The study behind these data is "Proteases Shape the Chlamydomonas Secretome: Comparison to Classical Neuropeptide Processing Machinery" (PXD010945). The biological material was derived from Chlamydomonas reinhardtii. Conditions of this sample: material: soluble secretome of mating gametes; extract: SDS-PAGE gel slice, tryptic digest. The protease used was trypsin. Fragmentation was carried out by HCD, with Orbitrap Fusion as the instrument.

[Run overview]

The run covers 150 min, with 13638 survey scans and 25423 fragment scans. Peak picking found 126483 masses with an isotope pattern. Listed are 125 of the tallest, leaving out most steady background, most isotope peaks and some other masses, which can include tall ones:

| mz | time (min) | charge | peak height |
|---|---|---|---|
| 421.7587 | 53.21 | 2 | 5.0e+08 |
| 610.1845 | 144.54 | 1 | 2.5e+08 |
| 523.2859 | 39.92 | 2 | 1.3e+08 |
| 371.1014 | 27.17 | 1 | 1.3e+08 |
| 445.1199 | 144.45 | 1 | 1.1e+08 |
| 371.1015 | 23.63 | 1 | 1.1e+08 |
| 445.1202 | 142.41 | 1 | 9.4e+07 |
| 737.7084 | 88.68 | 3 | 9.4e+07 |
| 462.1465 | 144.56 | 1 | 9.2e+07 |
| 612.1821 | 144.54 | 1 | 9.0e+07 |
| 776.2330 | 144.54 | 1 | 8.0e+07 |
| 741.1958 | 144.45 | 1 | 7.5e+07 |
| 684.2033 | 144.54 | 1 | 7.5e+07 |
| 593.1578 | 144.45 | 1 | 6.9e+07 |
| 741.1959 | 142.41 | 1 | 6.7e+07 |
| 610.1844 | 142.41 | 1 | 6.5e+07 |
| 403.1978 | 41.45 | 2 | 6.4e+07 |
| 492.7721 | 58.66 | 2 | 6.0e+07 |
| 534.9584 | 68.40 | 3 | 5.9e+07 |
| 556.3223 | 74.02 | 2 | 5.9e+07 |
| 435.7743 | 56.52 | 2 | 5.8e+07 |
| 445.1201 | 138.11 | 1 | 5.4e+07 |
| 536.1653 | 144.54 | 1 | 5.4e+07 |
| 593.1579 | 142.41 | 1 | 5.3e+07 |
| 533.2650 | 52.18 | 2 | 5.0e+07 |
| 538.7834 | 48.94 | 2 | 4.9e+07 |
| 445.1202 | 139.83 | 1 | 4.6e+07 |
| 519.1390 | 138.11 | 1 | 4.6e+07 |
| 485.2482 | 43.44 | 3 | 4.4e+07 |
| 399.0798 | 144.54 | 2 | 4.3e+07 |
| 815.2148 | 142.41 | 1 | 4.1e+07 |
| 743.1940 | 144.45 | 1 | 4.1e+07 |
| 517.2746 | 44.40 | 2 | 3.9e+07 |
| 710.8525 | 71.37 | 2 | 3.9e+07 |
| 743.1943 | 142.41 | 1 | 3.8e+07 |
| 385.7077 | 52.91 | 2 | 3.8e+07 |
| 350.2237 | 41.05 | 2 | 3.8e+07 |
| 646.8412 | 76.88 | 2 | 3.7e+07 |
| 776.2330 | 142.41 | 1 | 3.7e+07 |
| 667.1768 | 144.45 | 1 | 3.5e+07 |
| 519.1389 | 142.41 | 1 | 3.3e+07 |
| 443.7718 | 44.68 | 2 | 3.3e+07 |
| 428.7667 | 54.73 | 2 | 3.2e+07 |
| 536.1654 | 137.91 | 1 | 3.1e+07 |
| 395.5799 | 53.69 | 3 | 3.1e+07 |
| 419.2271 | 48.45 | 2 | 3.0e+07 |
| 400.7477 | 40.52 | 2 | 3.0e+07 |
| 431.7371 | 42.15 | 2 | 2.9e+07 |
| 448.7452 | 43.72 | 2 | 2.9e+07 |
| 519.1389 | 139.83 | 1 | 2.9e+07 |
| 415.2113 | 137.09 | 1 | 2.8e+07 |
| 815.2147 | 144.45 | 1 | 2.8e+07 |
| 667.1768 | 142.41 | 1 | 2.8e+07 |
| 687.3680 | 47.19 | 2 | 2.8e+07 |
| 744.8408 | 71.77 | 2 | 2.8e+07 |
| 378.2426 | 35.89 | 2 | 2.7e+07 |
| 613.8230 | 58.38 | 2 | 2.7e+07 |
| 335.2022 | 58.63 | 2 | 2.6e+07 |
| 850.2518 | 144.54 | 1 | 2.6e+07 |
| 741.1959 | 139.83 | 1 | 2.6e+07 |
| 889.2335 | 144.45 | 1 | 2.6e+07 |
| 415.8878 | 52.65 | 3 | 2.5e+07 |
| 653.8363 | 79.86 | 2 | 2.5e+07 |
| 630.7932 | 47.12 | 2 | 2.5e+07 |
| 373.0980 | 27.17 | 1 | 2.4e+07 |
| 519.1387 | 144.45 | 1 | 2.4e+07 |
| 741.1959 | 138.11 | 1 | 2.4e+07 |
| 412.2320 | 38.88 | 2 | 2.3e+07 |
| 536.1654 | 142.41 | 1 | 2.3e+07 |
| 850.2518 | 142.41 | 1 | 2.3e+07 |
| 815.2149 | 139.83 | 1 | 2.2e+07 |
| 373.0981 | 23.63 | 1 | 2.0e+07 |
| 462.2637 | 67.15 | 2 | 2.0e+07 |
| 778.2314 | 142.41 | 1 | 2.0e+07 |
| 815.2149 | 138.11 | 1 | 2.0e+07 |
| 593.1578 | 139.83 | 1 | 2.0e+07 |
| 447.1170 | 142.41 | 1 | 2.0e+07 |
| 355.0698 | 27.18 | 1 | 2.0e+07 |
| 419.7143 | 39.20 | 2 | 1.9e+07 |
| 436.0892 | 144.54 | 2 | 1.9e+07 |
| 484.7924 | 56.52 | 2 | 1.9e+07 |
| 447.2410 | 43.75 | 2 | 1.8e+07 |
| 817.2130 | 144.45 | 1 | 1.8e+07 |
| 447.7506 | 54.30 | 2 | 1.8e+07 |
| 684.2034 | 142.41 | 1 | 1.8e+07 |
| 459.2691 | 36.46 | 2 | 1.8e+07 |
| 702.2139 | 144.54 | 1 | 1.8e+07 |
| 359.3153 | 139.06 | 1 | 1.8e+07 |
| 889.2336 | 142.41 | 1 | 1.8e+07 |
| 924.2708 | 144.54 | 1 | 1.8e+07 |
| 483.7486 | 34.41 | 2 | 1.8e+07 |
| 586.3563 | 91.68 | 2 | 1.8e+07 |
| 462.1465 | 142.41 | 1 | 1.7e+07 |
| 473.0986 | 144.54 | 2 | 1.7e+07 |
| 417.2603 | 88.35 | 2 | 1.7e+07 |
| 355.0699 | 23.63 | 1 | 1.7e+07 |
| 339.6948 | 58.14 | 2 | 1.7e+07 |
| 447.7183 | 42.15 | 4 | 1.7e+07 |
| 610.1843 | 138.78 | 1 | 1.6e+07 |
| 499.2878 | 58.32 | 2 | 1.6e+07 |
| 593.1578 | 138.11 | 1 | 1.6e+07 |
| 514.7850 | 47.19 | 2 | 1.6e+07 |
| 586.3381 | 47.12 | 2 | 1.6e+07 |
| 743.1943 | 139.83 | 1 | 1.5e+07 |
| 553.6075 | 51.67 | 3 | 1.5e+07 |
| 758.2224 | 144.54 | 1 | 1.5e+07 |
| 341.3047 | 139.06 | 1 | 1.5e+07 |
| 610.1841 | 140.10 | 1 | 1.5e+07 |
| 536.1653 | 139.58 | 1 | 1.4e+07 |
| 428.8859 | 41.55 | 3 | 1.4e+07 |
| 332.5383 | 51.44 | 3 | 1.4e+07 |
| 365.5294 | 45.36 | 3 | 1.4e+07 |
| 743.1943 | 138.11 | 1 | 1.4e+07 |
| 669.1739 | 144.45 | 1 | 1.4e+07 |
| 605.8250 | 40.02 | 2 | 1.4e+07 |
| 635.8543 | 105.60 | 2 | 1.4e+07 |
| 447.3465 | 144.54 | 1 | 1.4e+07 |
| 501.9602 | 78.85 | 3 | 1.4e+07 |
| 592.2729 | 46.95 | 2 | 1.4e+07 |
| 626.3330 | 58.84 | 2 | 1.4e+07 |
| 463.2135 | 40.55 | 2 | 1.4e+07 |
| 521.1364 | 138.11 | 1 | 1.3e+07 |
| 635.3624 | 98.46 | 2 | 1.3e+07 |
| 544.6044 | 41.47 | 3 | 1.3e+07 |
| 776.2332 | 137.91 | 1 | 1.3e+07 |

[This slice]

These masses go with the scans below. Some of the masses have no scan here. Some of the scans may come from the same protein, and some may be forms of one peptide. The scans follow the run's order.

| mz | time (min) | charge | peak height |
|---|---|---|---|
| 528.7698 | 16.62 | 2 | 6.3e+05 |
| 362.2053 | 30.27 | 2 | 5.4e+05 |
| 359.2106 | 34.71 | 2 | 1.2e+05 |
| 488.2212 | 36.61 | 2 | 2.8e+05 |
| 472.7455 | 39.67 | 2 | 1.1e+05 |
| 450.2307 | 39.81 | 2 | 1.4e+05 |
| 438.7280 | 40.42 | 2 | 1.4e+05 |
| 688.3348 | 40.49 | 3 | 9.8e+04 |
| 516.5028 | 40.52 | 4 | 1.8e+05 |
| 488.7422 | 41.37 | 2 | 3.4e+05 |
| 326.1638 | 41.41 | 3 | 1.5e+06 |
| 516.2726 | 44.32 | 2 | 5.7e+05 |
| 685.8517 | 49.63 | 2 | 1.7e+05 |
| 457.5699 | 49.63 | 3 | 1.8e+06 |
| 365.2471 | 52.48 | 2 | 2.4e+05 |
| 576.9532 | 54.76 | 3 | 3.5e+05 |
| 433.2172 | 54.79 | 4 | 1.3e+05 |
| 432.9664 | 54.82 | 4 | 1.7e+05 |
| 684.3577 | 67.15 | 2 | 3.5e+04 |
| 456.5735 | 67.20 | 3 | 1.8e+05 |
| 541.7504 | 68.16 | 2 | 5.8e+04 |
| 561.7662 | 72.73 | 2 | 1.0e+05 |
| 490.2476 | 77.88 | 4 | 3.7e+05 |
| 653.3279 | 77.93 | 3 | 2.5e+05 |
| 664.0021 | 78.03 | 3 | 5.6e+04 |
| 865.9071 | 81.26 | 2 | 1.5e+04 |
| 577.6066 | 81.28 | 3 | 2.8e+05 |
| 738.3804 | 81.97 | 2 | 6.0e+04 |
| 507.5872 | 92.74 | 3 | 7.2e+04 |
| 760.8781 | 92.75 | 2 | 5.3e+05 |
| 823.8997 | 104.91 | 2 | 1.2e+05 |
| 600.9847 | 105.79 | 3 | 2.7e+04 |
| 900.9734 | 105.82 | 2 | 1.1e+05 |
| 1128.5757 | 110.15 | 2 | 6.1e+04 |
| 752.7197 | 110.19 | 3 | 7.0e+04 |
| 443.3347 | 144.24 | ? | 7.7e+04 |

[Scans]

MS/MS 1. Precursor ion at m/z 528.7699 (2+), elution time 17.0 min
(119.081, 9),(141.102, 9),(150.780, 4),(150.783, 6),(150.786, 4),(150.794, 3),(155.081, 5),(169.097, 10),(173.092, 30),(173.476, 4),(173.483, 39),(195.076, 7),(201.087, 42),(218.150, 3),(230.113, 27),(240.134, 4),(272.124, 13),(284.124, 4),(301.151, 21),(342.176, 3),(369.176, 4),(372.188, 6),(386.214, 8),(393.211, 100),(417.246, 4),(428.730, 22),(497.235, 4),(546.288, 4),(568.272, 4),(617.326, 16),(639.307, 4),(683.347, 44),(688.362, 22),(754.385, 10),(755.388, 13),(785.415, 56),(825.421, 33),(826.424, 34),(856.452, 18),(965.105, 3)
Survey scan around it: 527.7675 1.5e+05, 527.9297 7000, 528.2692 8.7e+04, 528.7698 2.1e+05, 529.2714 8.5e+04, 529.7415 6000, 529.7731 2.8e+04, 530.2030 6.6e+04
Peak labels: internal AP-28 (141.102), internal AP (169.097), a2 (173.092), b2 (201.087), y2 (218.150), internal APA (240.134), b3 (272.124), b4 (369.176), y8(2+) (393.211), y4 (417.246), y9(2+) (428.730), internal PAAEQ (497.235), y5 (546.288), internal PAAEQA (568.272), y6 (617.326), y7 (688.362), y8 (785.415), y9 (856.452)
Candidates:
#1 AEAPAAEQAAK, very strong, 99%

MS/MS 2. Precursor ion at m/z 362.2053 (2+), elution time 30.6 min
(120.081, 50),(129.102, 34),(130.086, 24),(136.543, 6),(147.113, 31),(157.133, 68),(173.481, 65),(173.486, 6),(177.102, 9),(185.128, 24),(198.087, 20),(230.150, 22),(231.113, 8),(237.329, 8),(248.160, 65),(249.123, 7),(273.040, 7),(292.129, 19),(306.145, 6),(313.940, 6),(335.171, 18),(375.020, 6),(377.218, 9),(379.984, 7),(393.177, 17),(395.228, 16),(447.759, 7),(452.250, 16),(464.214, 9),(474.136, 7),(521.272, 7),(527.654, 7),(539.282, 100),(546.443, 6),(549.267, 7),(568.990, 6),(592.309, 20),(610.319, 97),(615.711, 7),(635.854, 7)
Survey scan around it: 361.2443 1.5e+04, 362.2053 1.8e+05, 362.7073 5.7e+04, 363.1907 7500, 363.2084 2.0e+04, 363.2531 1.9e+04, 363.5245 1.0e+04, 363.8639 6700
Peak labels: imm(F) (120.081), y1-18 (129.102), y1-17 (130.086), y1 (147.113), a2 (157.133), b2 (185.128), y2-18 (230.150), internal FT-18 (231.113), y2 (248.160), internal FT (249.123), internal SGF (292.129), internal GFT (306.145), y3-18 (377.218), internal SGFT (393.177), y3 (395.228), y4 (452.250), y5-18 (521.272), y5 (539.282), y6-18 (592.309), y6 (610.319)
Candidates:
#1 LASGFTK, very strong, 99%

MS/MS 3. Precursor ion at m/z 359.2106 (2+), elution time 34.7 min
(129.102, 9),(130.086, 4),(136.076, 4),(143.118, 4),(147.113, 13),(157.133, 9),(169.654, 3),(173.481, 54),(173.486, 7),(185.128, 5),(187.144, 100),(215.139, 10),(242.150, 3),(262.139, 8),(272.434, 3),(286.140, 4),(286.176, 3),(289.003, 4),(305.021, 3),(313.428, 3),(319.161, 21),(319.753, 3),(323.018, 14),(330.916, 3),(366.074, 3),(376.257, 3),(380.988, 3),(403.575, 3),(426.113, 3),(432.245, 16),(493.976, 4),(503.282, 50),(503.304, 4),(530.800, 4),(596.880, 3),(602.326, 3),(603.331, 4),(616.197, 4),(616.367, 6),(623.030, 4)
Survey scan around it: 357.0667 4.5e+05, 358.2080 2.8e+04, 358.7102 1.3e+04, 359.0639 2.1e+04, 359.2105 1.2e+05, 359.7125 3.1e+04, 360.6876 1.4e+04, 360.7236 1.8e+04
Peak labels: y1-18 (129.102), y1-17 (130.086), y1 (147.113), internal LA-28 (157.133), internal LA (185.128), a2 (187.144), b2 (215.139), internal ALG (242.150), y2 (262.139), internal LGD (286.140), b3 (286.176), y3 (319.161), y4 (432.245), y5 (503.282), y6 (616.367)
Candidates:
#1 TLALGDK, very strong, 99%

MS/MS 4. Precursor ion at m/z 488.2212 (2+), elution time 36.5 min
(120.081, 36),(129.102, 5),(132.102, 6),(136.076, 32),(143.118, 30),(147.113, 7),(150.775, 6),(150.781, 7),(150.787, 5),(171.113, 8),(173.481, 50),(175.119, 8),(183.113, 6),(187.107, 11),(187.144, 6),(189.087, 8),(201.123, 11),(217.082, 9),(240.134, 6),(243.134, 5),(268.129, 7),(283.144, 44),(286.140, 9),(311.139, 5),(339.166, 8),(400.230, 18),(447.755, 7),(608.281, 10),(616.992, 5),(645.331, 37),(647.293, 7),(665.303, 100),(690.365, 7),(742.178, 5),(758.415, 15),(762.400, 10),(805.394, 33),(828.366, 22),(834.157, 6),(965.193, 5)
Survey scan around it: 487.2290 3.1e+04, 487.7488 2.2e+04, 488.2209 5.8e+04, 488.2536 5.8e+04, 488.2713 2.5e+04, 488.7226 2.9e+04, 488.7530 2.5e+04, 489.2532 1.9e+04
Peak labels: imm(F) (120.081), imm(Y) (136.076), y1 (175.119), internal VS (187.107), a2 (283.144), b2 (311.139), y5 (608.281), y6-18 (647.293), y6 (665.303), y7 (828.366)
Candidates:
#1 FYGSC(cam)VSR, very strong, 98%

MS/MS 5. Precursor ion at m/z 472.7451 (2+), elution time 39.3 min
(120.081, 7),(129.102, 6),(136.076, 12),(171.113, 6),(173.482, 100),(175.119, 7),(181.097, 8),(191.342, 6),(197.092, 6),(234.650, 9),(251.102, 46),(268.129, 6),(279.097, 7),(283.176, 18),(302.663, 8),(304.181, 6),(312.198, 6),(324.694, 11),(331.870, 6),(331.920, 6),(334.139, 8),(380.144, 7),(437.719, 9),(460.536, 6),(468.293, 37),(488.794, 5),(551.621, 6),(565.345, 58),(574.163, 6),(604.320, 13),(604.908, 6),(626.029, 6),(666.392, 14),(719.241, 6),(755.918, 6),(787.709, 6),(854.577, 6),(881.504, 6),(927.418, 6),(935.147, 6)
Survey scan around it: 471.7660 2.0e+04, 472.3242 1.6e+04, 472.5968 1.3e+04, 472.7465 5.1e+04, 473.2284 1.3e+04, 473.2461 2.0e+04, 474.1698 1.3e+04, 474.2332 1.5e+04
Peak labels: imm(Y) (136.076), y1 (175.119), y4(2+) (234.650), a2 (251.102), b2 (279.097), y5(2+) (283.176), y6-18(2+) (324.694), b3 (380.144), y4 (468.293), y5 (565.345), y6 (666.392)
Candidates:
#1 DYTPPPVR, strong, 95%

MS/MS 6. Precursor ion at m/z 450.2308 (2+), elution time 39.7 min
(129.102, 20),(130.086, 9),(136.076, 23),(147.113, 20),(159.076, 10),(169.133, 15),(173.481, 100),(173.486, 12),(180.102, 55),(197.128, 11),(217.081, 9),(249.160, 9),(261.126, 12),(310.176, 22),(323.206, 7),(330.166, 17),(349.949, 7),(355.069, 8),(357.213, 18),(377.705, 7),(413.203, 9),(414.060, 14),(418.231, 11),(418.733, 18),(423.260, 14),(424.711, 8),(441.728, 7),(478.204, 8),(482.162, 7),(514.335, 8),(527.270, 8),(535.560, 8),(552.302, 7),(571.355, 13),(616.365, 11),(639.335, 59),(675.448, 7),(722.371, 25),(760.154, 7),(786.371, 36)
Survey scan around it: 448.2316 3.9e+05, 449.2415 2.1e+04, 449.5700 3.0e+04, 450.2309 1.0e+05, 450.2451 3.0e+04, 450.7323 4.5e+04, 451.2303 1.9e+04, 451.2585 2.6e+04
Peak labels: y1-18 (129.102), y1-17 (130.086), imm(Y) (136.076), y1 (147.113), b2-64 (197.128), b2 (261.126), y2 (310.176), internal SEL (330.166), b4-64 (413.203), p-64(2+) (418.231), y3 (423.260), y4 (552.302), y5 (639.335), y6-64 (722.371), y6 (786.371)
Candidates:
#1 LM(ox)SELYK, very strong, 99%

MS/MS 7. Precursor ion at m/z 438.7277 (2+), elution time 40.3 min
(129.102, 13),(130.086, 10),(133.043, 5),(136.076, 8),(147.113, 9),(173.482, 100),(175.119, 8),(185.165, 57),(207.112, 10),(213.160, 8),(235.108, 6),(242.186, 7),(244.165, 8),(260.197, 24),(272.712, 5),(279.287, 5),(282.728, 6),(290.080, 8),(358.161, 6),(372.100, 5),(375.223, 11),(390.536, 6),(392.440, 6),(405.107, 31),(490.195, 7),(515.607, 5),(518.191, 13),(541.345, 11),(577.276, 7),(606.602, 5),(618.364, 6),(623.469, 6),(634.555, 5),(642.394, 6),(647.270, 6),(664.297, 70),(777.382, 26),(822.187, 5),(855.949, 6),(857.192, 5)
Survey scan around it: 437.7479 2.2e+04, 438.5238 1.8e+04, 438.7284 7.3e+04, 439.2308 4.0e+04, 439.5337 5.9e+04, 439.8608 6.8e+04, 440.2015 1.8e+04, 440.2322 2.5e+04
Peak labels: y1-18 (129.102), y1-17 (130.086), imm(C(cam)) (133.043), y1 (147.113), a2 (185.165), b2 (213.160), y2-18 (242.186), y2 (260.197), internal C(cam)E (290.080), internal EDL (358.161), y3 (375.223), internal C(cam)ED (405.107), internal LC(cam)ED (518.191), y5-17 (647.270), y5 (664.297), y6 (777.382)
Candidates:
#1 VLC(cam)EDLK, very strong, 98%

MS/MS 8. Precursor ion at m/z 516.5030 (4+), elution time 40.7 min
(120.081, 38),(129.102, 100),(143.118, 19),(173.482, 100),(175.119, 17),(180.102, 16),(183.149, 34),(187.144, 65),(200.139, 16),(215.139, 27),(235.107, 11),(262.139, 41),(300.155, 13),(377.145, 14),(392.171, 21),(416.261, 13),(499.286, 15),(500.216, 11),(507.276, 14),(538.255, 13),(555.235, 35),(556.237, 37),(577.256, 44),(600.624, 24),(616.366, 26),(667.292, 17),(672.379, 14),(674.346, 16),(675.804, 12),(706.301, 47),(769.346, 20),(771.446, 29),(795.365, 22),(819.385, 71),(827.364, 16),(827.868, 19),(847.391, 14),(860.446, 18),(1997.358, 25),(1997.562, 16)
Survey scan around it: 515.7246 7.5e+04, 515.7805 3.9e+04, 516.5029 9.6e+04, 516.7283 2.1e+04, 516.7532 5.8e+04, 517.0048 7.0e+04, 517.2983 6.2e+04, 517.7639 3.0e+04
Peak labels: y1-18 (129.102), b2 (200.139), y2 (262.139), y9(2+) (538.255), y11-17(2+) (667.292), y11(2+) (675.804), y14-64(2+) (795.365), y14(2+) (827.364), y14(2+) iso1 (827.868), y7 (847.391)
Candidates:
#1 AKPIGVM(ox)QM(ox)LDQGERDDK, strong, 90%

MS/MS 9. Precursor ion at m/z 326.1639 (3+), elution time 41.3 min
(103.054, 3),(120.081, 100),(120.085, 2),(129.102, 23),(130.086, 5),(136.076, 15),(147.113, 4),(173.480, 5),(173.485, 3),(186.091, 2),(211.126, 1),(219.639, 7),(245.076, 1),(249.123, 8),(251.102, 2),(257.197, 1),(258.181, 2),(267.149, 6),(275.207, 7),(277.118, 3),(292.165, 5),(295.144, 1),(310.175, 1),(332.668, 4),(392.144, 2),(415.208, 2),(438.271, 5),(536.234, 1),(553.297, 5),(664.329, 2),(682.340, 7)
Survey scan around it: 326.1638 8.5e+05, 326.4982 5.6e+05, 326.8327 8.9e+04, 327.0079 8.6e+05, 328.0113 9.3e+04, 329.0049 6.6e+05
Peak labels: imm(F) (120.081), y1-18 (129.102), y1-17 (130.086), imm(Y) (136.076), y1 (147.113), y3-17(2+) (211.126), y3(2+) (219.639), internal ED (245.076), internal FE-28 (249.123), y2-18 (257.197), y2-17 (258.181), a2 (267.149), y2 (275.207), internal FE (277.118), internal YK (292.165), b2 (295.144), y5-18(2+) (332.668), internal FED (392.144), y6(2+) (415.208), y3 (438.271), internal EDYK (536.234), y4 (553.297), y5-18 (664.329), y5 (682.340)
Candidates:
#1 FFEDYKK, very strong, 99%

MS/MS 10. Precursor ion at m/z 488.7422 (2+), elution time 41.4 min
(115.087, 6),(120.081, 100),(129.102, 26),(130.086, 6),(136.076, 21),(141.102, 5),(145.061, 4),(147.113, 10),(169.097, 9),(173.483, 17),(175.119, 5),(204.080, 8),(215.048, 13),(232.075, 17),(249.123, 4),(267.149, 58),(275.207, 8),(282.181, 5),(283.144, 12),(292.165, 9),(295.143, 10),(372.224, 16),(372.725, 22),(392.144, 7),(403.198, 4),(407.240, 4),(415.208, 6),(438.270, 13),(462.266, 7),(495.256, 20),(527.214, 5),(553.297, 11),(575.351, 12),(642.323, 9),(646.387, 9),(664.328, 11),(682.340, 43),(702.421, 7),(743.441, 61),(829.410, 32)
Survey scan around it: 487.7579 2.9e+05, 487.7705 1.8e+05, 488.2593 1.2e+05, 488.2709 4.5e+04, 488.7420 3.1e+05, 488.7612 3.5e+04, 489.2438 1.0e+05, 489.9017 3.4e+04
The same neutral mass as scan 9, at another charge and at about the same time. The peaks in common include scan 9's b2, y1, y2, y3, y4, y5 and y6(2+).
Peak labels: imm(F) (120.081), y1-18 (129.102), y1-17 (130.086), imm(Y) (136.076), y1 (147.113), a2 (267.149), y2 (275.207), internal YK (292.165), b2 (295.143), internal FED (392.144), y6(2+) (415.208), y3 (438.270), y4 (553.297), y5-18 (664.328), y5 (682.340), y6 (829.410)
Candidates:
#1 FFEDYKK, very strong, 99%
Probable second peptide in the scan: AC(cam)PAIISSR (2+), giving y1 (175.119), b2 (232.075), y4 (462.266), y5 (575.351), y6 (646.387), y7 (743.441)

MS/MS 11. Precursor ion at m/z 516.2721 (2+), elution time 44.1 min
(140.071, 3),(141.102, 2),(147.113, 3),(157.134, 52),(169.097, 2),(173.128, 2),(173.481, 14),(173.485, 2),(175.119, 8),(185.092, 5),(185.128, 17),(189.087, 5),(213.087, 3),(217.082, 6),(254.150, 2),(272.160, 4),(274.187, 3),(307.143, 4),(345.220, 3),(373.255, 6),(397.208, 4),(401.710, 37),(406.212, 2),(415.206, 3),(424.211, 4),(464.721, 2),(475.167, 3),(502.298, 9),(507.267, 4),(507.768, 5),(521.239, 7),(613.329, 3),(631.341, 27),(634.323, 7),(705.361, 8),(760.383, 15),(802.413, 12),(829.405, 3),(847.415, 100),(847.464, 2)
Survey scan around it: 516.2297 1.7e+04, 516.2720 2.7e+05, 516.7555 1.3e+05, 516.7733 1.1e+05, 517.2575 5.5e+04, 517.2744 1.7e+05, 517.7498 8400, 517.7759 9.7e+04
Peak labels: a2 (157.134), y1 (175.119), b2 (185.128), internal SE-28 (189.087), internal SE (217.082), b3-18 (254.150), b3 (272.160), y2 (274.187), y3 (373.255), y7-18(2+) (415.206), y7(2+) (424.211), internal SEEE (475.167), y4 (502.298), p-18(2+) (507.267), p-18(2+) iso1 (507.768), y5-18 (613.329), y5 (631.341), y6 (760.383), y7-18 (829.405), y7 (847.415)
Candidates:
#1 ALSEEEVVR, very strong, 99%
Probable second peptide in the scan: ETPAIDVC(cam)K (2+), giving y1 (147.113), y2 (307.143), y3 (406.212), y4 (521.239), y5 (634.323), y6 (705.361), y7 (802.413)

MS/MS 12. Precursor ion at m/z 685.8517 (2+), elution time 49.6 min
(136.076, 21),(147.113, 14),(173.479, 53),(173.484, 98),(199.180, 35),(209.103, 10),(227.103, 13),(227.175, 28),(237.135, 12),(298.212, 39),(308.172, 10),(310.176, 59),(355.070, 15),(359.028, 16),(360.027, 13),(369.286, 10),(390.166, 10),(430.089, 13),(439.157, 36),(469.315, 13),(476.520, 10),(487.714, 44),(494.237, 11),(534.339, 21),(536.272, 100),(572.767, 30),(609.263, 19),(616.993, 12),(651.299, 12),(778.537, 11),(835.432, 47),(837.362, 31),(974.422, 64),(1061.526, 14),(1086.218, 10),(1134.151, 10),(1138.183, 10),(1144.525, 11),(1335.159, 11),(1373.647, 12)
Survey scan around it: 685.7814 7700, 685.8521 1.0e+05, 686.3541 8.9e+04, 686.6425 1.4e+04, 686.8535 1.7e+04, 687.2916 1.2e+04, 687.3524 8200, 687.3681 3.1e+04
Peak labels: imm(Y) (136.076), y1 (147.113), a2 (199.180), internal HA (209.103), internal PE (227.103), b2 (227.175), internal VH (237.135), b3 (298.212), internal AVH (308.172), y2 (310.176), internal PEY (390.166), internal HADD (439.157), y8(2+) (487.714), b5 (534.339), y4 (536.272), y10(2+) (572.767), y5 (651.299), b8 (835.432), y7 (837.362), y8 (974.422), b10 (1061.526), y10 (1144.525)
Candidates:
#1 LIAVHADDPEYK, very strong, 99%

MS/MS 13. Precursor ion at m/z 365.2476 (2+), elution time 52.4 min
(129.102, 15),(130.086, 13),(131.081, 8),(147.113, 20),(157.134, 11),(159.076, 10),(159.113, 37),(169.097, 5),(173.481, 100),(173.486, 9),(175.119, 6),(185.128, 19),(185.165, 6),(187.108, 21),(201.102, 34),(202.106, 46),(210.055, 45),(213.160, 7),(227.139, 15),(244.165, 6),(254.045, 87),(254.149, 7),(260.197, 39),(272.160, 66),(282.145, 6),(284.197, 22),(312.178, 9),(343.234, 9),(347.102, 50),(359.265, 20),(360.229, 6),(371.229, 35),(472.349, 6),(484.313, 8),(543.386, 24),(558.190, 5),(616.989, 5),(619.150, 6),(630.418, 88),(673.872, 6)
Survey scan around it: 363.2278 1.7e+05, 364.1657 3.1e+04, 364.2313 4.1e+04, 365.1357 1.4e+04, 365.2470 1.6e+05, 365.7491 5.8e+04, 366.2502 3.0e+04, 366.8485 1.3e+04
Peak labels: y1-18 (129.102), y1-17 (130.086), y1 (147.113), a2 (159.113), b2-18 (169.097), b2 (187.108), internal SAL-18 (254.149), y2 (260.197), internal SAL (272.160), internal ALV (284.197), a4 (343.234), y3 (359.265), b4 (371.229), y4 (472.349), y5 (543.386), y6 (630.418)
Candidates:
#1 VSALVIK, very strong, 99%

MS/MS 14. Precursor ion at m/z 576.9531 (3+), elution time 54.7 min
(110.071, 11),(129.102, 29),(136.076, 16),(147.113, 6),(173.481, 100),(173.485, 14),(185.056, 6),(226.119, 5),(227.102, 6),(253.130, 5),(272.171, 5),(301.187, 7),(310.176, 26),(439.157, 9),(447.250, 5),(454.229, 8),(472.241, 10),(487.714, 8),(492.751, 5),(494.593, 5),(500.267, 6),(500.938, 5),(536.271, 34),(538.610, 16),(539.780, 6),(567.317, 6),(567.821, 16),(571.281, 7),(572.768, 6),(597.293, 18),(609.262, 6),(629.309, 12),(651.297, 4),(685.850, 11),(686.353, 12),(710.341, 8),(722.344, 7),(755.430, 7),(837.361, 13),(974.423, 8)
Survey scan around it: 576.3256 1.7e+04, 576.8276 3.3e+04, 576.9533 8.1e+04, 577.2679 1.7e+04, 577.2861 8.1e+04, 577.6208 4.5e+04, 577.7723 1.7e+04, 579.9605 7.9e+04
Against scan 12, this peptide measures about 358.15 Da heavier. Recurring here: that scan's y1, y2, y4, y5, y7, y8, y8(2+) and y10(2+).
Peak labels: imm(H) (110.071), y1-18 (129.102), imm(Y) (136.076), y1 (147.113), internal PE (227.102), y2 (310.176), internal HADD (439.157), b4-18 (454.229), b4 (472.241), y8(2+) (487.714), y13(3+) (500.267), y4 (536.271), y14(3+) (538.610), b10(2+) (539.780), b5-18 (567.317), p-17(3+) (571.281), y10(2+) (572.768), b11(2+) (597.293), y11(2+) (629.309), y5 (651.297), y12(2+) (685.850), y12(2+) iso1 (686.353), b13(2+) (710.341), b7 (755.430), y7 (837.361), y8 (974.423)
Candidates:
#1 DDKLIAVHADDPEYK, very strong, 99%

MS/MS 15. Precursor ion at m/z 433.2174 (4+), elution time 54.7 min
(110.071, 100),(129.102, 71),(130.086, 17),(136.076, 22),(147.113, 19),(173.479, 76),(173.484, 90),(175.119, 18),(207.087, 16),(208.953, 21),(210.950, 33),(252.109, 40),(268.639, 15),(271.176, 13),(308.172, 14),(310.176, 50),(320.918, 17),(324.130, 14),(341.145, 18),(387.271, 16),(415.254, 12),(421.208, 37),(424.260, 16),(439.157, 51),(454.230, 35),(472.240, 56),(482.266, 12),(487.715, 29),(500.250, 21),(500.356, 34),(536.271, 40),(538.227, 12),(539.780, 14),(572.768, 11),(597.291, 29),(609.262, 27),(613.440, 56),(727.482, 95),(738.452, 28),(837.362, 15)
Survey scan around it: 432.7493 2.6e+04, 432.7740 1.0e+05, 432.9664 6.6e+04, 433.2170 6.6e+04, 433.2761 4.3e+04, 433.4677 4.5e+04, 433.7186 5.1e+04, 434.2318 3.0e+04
Peak labels: imm(H) (110.071), y1-18 (129.102), y1-17 (130.086), imm(Y) (136.076), y1 (147.113), y4(2+) (268.639), internal AVH (308.172), y2 (310.176), internal HAD (324.130), b3-18 (341.145), y3-18 (421.208), internal HADD (439.157), b4-18 (454.230), b4 (472.240), b9(2+) (482.266), y8(2+) (487.715), y4 (536.271), b10(2+) (539.780), y10(2+) (572.768), b11(2+) (597.291), y7 (837.362)
Candidates:
#1 DDKLIAVHADDPEYK selected as M+1, very strong, 99%

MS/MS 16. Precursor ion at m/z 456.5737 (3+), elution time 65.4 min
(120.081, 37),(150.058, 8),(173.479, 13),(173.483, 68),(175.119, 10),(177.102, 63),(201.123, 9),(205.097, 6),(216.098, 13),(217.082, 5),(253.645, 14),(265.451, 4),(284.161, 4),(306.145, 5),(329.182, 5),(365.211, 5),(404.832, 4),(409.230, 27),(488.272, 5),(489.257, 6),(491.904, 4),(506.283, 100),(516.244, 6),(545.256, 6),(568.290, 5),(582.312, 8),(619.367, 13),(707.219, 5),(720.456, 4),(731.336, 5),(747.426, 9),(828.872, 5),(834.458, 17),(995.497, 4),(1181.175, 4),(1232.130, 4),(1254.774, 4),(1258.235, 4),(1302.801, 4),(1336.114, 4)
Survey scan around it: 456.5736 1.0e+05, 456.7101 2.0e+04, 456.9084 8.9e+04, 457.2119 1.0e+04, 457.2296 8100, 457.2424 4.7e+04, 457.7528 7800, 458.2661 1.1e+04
Peak labels: imm(F) (120.081), y1 (175.119), a2 (177.102), internal IS (201.123), b2 (205.097), internal SQ (216.098), internal TD (217.082), y4(2+) (253.645), b3 (306.145), internal ISQ (329.182), y3 (409.230), y4-18 (488.272), y4-17 (489.257), y4 (506.283), b5-18 (516.244), y10(2+) (582.312), y5 (619.367), b7-18 (731.336), y6 (747.426), y7 (834.458)
Candidates:
#1 GFTDISQLPPHR, very strong, 99%

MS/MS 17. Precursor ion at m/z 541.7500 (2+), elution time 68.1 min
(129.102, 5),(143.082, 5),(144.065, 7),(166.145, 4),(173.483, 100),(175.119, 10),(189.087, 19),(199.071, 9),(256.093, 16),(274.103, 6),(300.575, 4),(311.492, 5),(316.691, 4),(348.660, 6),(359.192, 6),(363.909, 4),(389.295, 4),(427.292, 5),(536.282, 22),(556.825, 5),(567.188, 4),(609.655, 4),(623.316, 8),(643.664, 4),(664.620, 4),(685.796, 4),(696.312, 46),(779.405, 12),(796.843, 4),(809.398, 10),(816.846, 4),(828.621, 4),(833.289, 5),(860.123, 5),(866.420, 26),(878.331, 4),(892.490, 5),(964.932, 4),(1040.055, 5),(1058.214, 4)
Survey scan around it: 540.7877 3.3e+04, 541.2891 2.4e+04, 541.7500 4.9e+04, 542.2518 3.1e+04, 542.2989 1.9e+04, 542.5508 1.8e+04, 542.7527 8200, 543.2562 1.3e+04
Peak labels: y1 (175.119), a2 (189.087), b2-18 (199.071), b3-18 (256.093), b3 (274.103), y5(2+) (348.660), y4 (536.282), y5 (696.312), y6 (809.398), y7 (866.420)
Candidates:
#1 DTGLC(cam)FVDR, very strong, 99%

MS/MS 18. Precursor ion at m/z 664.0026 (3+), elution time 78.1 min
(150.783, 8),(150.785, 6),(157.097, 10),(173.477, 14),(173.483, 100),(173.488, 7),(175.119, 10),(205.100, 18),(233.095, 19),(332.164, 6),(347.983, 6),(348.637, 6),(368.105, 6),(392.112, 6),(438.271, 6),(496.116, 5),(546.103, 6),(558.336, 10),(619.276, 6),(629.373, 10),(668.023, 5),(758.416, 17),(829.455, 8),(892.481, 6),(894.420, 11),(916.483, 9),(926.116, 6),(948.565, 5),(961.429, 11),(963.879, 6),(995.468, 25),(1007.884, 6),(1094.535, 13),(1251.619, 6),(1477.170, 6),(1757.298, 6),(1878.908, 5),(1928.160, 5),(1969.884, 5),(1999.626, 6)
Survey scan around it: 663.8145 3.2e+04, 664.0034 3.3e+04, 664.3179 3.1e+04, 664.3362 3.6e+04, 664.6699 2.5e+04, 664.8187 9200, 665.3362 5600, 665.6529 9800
Peak labels: y1 (175.119), b3 (392.112), y5 (558.336), b5 (619.276), y6 (629.373), y7 (758.416), y8 (829.455), y9 (916.483), b9 (961.429)
Candidates:
#1 DEM(ox)KVPSSALSAEAQAALR, very strong, 99%
Probable second peptide in the scan: TMVTDEGDAIFK (2+), giving b2 (233.095), b3 (332.164), y8 (894.420), y9 (995.468), y10 (1094.535)

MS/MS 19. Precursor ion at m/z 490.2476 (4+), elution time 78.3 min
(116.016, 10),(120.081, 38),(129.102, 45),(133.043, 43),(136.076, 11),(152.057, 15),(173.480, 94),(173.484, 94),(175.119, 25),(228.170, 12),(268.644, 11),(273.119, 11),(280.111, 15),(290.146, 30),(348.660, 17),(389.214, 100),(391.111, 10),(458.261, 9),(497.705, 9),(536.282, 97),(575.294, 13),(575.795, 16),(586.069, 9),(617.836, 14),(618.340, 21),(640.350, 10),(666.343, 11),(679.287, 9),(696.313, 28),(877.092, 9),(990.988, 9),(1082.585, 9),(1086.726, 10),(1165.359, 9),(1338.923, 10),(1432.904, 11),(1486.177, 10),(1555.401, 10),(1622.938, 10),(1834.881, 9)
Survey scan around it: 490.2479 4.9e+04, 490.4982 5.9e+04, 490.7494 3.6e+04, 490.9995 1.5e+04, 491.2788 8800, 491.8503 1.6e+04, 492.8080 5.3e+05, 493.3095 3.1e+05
Against scan 17, this peptide measures about 875.48 Da heavier. Recurring here: scan 17's y1, y4, y5 and y5(2+).
Peak labels: imm(F) (120.081), imm(C(cam)) (133.043), imm(Y) (136.076), y1 (175.119), b2 (228.170), y4(2+) (268.644), y2-17 (273.119), y2 (290.146), y5(2+) (348.660), y3 (389.214), y4 (536.282), b10(2+) (575.294), b10(2+) iso1 (575.795), y5-17 (679.287), y5 (696.313)
Candidates:
#1 VKYELDKDTGLC(cam)FVDR, strong, 90%

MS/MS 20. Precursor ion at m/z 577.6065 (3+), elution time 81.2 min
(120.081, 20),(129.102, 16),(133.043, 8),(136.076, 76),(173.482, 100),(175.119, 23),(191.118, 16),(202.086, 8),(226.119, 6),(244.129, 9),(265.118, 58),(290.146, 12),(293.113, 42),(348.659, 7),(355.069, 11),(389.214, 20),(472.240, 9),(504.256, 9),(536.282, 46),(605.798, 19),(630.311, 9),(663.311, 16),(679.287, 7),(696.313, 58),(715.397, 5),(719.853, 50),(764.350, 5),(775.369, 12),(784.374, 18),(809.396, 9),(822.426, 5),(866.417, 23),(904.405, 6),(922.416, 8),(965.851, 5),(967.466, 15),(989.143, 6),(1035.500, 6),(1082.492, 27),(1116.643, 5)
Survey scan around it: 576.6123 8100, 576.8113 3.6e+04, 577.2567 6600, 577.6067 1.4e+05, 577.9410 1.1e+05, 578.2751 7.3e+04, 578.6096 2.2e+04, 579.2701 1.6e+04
Compared with scan 19, the neutral mass is about 227.16 Da lighter. Recurring here: that scan's y1, y2, y3, y4, y5 and y5(2+).
Peak labels: imm(F) (120.081), imm(C(cam)) (133.043), imm(Y) (136.076), y1 (175.119), internal DK (244.129), a2 (265.118), y2 (290.146), b2 (293.113), y5(2+) (348.659), y3 (389.214), internal LDKD (472.240), y4 (536.282), y10(2+) (605.798), y11(2+) (663.311), y5-17 (679.287), y5 (696.313), y12(2+) (719.853), b6 (764.350), y13-18(2+) (775.369), y13(2+) (784.374), y6 (809.396), y7 (866.417), b8-18 (904.405), b8 (922.416), y8 (967.466), b9 (1035.500), y9 (1082.492)
Candidates:
#1 YELDKDTGLC(cam)FVDR, very strong, 99%

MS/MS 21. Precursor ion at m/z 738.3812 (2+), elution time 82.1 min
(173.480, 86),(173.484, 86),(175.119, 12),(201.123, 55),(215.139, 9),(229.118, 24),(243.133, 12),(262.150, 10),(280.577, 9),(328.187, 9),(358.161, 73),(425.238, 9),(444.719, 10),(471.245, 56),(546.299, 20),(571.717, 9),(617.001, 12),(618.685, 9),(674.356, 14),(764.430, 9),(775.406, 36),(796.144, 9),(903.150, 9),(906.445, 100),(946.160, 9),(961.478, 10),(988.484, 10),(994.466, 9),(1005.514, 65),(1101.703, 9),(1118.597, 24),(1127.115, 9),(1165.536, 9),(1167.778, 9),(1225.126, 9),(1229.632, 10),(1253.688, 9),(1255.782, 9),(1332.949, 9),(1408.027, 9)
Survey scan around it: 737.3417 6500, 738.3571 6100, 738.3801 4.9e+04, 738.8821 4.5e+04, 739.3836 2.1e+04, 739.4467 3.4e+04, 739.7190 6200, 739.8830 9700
Peak labels: y1 (175.119), a2 (201.123), internal IE-28 (215.139), b2 (229.118), internal IE (243.133), y2 (262.150), b3 (358.161), y8-18(2+) (444.719), b4 (471.245), y5 (546.299), y6 (674.356), y7 (775.406), y8 (906.445), y9-17 (988.484), y9 (1005.514), y10 (1118.597), y11-18 (1229.632)
Candidates:
#1 DIELVMTQANVSR, very strong, 99%

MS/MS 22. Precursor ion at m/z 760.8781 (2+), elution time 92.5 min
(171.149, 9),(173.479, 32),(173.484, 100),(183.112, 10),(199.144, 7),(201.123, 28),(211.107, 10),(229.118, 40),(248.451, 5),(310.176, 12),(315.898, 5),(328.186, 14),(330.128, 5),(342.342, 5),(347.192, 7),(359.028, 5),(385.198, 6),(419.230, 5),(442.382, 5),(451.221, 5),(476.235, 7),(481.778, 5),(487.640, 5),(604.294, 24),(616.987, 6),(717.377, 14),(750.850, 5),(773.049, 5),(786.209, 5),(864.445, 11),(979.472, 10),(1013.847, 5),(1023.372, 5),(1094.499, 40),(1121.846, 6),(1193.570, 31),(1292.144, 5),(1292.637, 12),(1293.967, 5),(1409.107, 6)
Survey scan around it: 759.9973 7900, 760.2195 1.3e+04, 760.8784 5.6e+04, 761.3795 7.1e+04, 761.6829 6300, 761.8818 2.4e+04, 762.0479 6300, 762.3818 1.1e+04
Peak labels: internal VV-28 (171.149), internal VV (199.144), a2 (201.123), b2-18 (211.107), b2 (229.118), b3-18 (310.176), b3 (328.186), internal VDD (330.128), y3 (347.192), y4 (476.235), y6 (604.294), y7 (717.377), y8 (864.445), y9 (979.472), y10 (1094.499), y11 (1193.570), y12 (1292.637)
Candidates:
#1 EVVVDDFLGAEEAK, very strong, 99%

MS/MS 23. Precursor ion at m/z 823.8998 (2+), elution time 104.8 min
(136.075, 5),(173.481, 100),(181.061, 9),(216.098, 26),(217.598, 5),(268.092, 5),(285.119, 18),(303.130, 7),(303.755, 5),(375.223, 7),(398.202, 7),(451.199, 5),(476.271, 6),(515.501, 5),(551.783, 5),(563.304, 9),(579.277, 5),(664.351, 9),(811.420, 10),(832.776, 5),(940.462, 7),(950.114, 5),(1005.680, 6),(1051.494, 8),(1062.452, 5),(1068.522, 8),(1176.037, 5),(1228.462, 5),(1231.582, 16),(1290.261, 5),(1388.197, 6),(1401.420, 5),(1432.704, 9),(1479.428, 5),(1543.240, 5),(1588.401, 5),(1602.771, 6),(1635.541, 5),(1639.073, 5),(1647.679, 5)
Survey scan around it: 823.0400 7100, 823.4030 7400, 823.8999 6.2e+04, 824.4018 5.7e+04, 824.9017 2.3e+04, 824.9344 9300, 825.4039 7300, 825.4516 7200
Peak labels: imm(Y) (136.075), b2 (216.098), b3-18 (285.119), b3 (303.130), y3 (375.223), b4-18 (398.202), y4 (476.271), y5 (563.304), b5 (579.277), y6 (664.351), y7 (811.420), y8 (940.462), y9-17 (1051.494), y9 (1068.522), y10 (1231.582)
Candidates:
#1 SQSLYQEFTSTLDK, very strong, 99%

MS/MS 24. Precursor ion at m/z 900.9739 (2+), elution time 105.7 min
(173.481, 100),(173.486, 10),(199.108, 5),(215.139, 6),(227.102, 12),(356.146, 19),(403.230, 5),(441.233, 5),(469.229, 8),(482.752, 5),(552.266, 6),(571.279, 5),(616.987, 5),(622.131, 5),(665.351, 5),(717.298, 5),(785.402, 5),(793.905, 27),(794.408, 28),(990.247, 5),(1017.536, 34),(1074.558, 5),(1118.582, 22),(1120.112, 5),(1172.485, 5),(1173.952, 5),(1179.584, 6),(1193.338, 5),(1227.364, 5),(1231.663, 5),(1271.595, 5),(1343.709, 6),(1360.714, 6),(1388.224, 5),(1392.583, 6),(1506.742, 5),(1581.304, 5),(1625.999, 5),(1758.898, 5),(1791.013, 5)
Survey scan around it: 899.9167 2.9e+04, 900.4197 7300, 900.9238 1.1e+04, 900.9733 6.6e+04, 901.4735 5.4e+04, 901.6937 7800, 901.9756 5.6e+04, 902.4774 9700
Peak labels: b2 (215.139), internal PEE (356.146), y3 (403.230), b4 (441.233), internal PEEI (469.229), b5-18 (552.266), b6-18 (665.351), y13(2+) (793.905), y13(2+) iso1 (794.408), y8 (1017.536), y9 (1118.582), y10 (1231.663), y11 (1360.714)
Candidates:
#1 LTPEEITPEQFLVER, strong, 90%

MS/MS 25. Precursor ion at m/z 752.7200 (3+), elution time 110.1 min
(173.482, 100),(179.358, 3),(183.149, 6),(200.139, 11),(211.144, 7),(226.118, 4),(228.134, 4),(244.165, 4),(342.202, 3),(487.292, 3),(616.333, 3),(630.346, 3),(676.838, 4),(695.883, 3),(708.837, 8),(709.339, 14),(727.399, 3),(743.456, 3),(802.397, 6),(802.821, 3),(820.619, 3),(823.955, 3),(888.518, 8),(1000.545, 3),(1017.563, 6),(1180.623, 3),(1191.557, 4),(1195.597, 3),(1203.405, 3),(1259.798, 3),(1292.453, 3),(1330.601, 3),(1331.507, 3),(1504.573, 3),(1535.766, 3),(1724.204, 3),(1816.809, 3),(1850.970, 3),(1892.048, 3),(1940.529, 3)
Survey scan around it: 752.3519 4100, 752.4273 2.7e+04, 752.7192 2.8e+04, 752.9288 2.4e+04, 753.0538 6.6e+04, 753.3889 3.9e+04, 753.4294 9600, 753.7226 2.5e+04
Peak labels: a2 (200.139), b2 (228.134), y2 (244.165), y6 (630.346), y13-64(2+) (676.838), y13(2+) (708.837), b7 (727.399), y8 (802.397), y11 (1191.557)
Candidates:
#1 NIASLDLLPQLM(ox)EGDASVEPK, strong, 90%

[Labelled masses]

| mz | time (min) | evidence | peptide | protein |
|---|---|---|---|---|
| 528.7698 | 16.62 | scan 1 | AEAPAAEQAAK | PETs |
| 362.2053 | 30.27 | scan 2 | LASGFTK | PETs |
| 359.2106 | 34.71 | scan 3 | TLALGDK | Eukaryotic translation initiation factor 3 subunit F (A0A2K3CT30) |
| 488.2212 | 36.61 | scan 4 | FYGSC(cam)VSR | MI domain-containing protein (A0A2K3D4R1) |
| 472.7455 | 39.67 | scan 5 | DYTPPPVR | MI domain-containing protein (A0A2K3D4R1) |
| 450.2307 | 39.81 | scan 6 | LM(ox)SELYK | MI domain-containing protein (A0A2K3D4R1) |
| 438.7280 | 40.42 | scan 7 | VLC(cam)EDLK | Uncharacterized protein (A0A2K3DF05) |
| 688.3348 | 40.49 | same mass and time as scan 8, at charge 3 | AKPIGVM(ox)QM(ox)LDQGERDDK | ppa2 |
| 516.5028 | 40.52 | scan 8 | AKPIGVM(ox)QM(ox)LDQGERDDK | ppa2 |
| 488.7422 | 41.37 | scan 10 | FFEDYKK | ppa2 |
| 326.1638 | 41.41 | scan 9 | FFEDYKK | ppa2 |
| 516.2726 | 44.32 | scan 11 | ALSEEEVVR | MI domain-containing protein (A0A2K3D4R1) |
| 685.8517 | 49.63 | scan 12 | LIAVHADDPEYK | ppa2 |
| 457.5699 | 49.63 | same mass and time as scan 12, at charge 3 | LIAVHADDPEYK | ppa2 |
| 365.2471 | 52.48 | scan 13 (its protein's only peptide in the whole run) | VSALVIK | Uncharacterized protein (A8JFH5) (rests on one peptide) |
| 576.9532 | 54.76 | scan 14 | DDKLIAVHADDPEYK | ppa2 |
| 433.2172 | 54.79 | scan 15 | DDKLIAVHADDPEYK selected as M+1 | ppa2 |
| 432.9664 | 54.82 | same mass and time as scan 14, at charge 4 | DDKLIAVHADDPEYK | ppa2 |
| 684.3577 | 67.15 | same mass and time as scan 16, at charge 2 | GFTDISQLPPHR | ppa2 |
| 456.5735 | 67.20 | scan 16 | GFTDISQLPPHR | ppa2 |
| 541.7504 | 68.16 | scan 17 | DTGLC(cam)FVDR | ppa2 |
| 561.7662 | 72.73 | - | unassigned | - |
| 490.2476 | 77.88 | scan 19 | VKYELDKDTGLC(cam)FVDR | ppa2 |
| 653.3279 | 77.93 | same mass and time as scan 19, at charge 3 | VKYELDKDTGLC(cam)FVDR | ppa2 |
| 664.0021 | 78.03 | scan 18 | DEM(ox)KVPSSALSAEAQAALR | PETs |
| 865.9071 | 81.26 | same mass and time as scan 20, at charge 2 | YELDKDTGLC(cam)FVDR | ppa2 |
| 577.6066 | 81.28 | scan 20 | YELDKDTGLC(cam)FVDR | ppa2 |
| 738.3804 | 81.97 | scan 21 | DIELVMTQANVSR | NAC-A/B domain-containing protein (A0A2K3CWF7) |
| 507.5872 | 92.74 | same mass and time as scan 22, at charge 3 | EVVVDDFLGAEEAK | ppa2 |
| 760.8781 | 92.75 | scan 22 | EVVVDDFLGAEEAK | ppa2 |
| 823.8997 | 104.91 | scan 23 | SQSLYQEFTSTLDK | MI domain-containing protein (A0A2K3D4R1) |
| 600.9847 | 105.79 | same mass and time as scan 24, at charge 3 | LTPEEITPEQFLVER | Uncharacterized protein (A0A2K3DF05) |
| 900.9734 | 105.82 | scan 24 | LTPEEITPEQFLVER | Uncharacterized protein (A0A2K3DF05) |
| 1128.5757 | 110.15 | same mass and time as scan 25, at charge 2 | NIASLDLLPQLM(ox)EGDASVEPK | MI domain-containing protein (A0A2K3D4R1) |
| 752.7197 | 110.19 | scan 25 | NIASLDLLPQLM(ox)EGDASVEPK | MI domain-containing protein (A0A2K3D4R1) |
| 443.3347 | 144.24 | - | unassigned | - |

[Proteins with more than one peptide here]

- Scans 1, 2 and 18: 3 peptides of Polyprotein of EF-Ts, chloroplastic (PETs, A8J637). These scans cover residues 44-54, 96-102 and 260-278 of its 1013 residues.
- Scans 4, 5, 6, 11, 23 and 25: 6 peptides of MI domain-containing protein (CHLRE_12g529950v5, A0A2K3D4R1). These scans cover residues 202-208, 407-414, 446-454, 456-469 and 553-581 of its 644 residues.
- Scans 7 and 24: 2 peptides of Uncharacterized protein (CHLRE_09g401330v5, A0A2K3DF05). These scans cover residues 63-84 of its 243 residues.
- Scans 8, 9, 10, 12, 14, 15, 16, 17, 19, 20 and 22: 9 peptides of Soluble inorganic pyrophosphatase 2 (ppa2, Q949J1). These scans cover residues 37-52, 96-137, 144-150 and 155-168 of its 192 residues.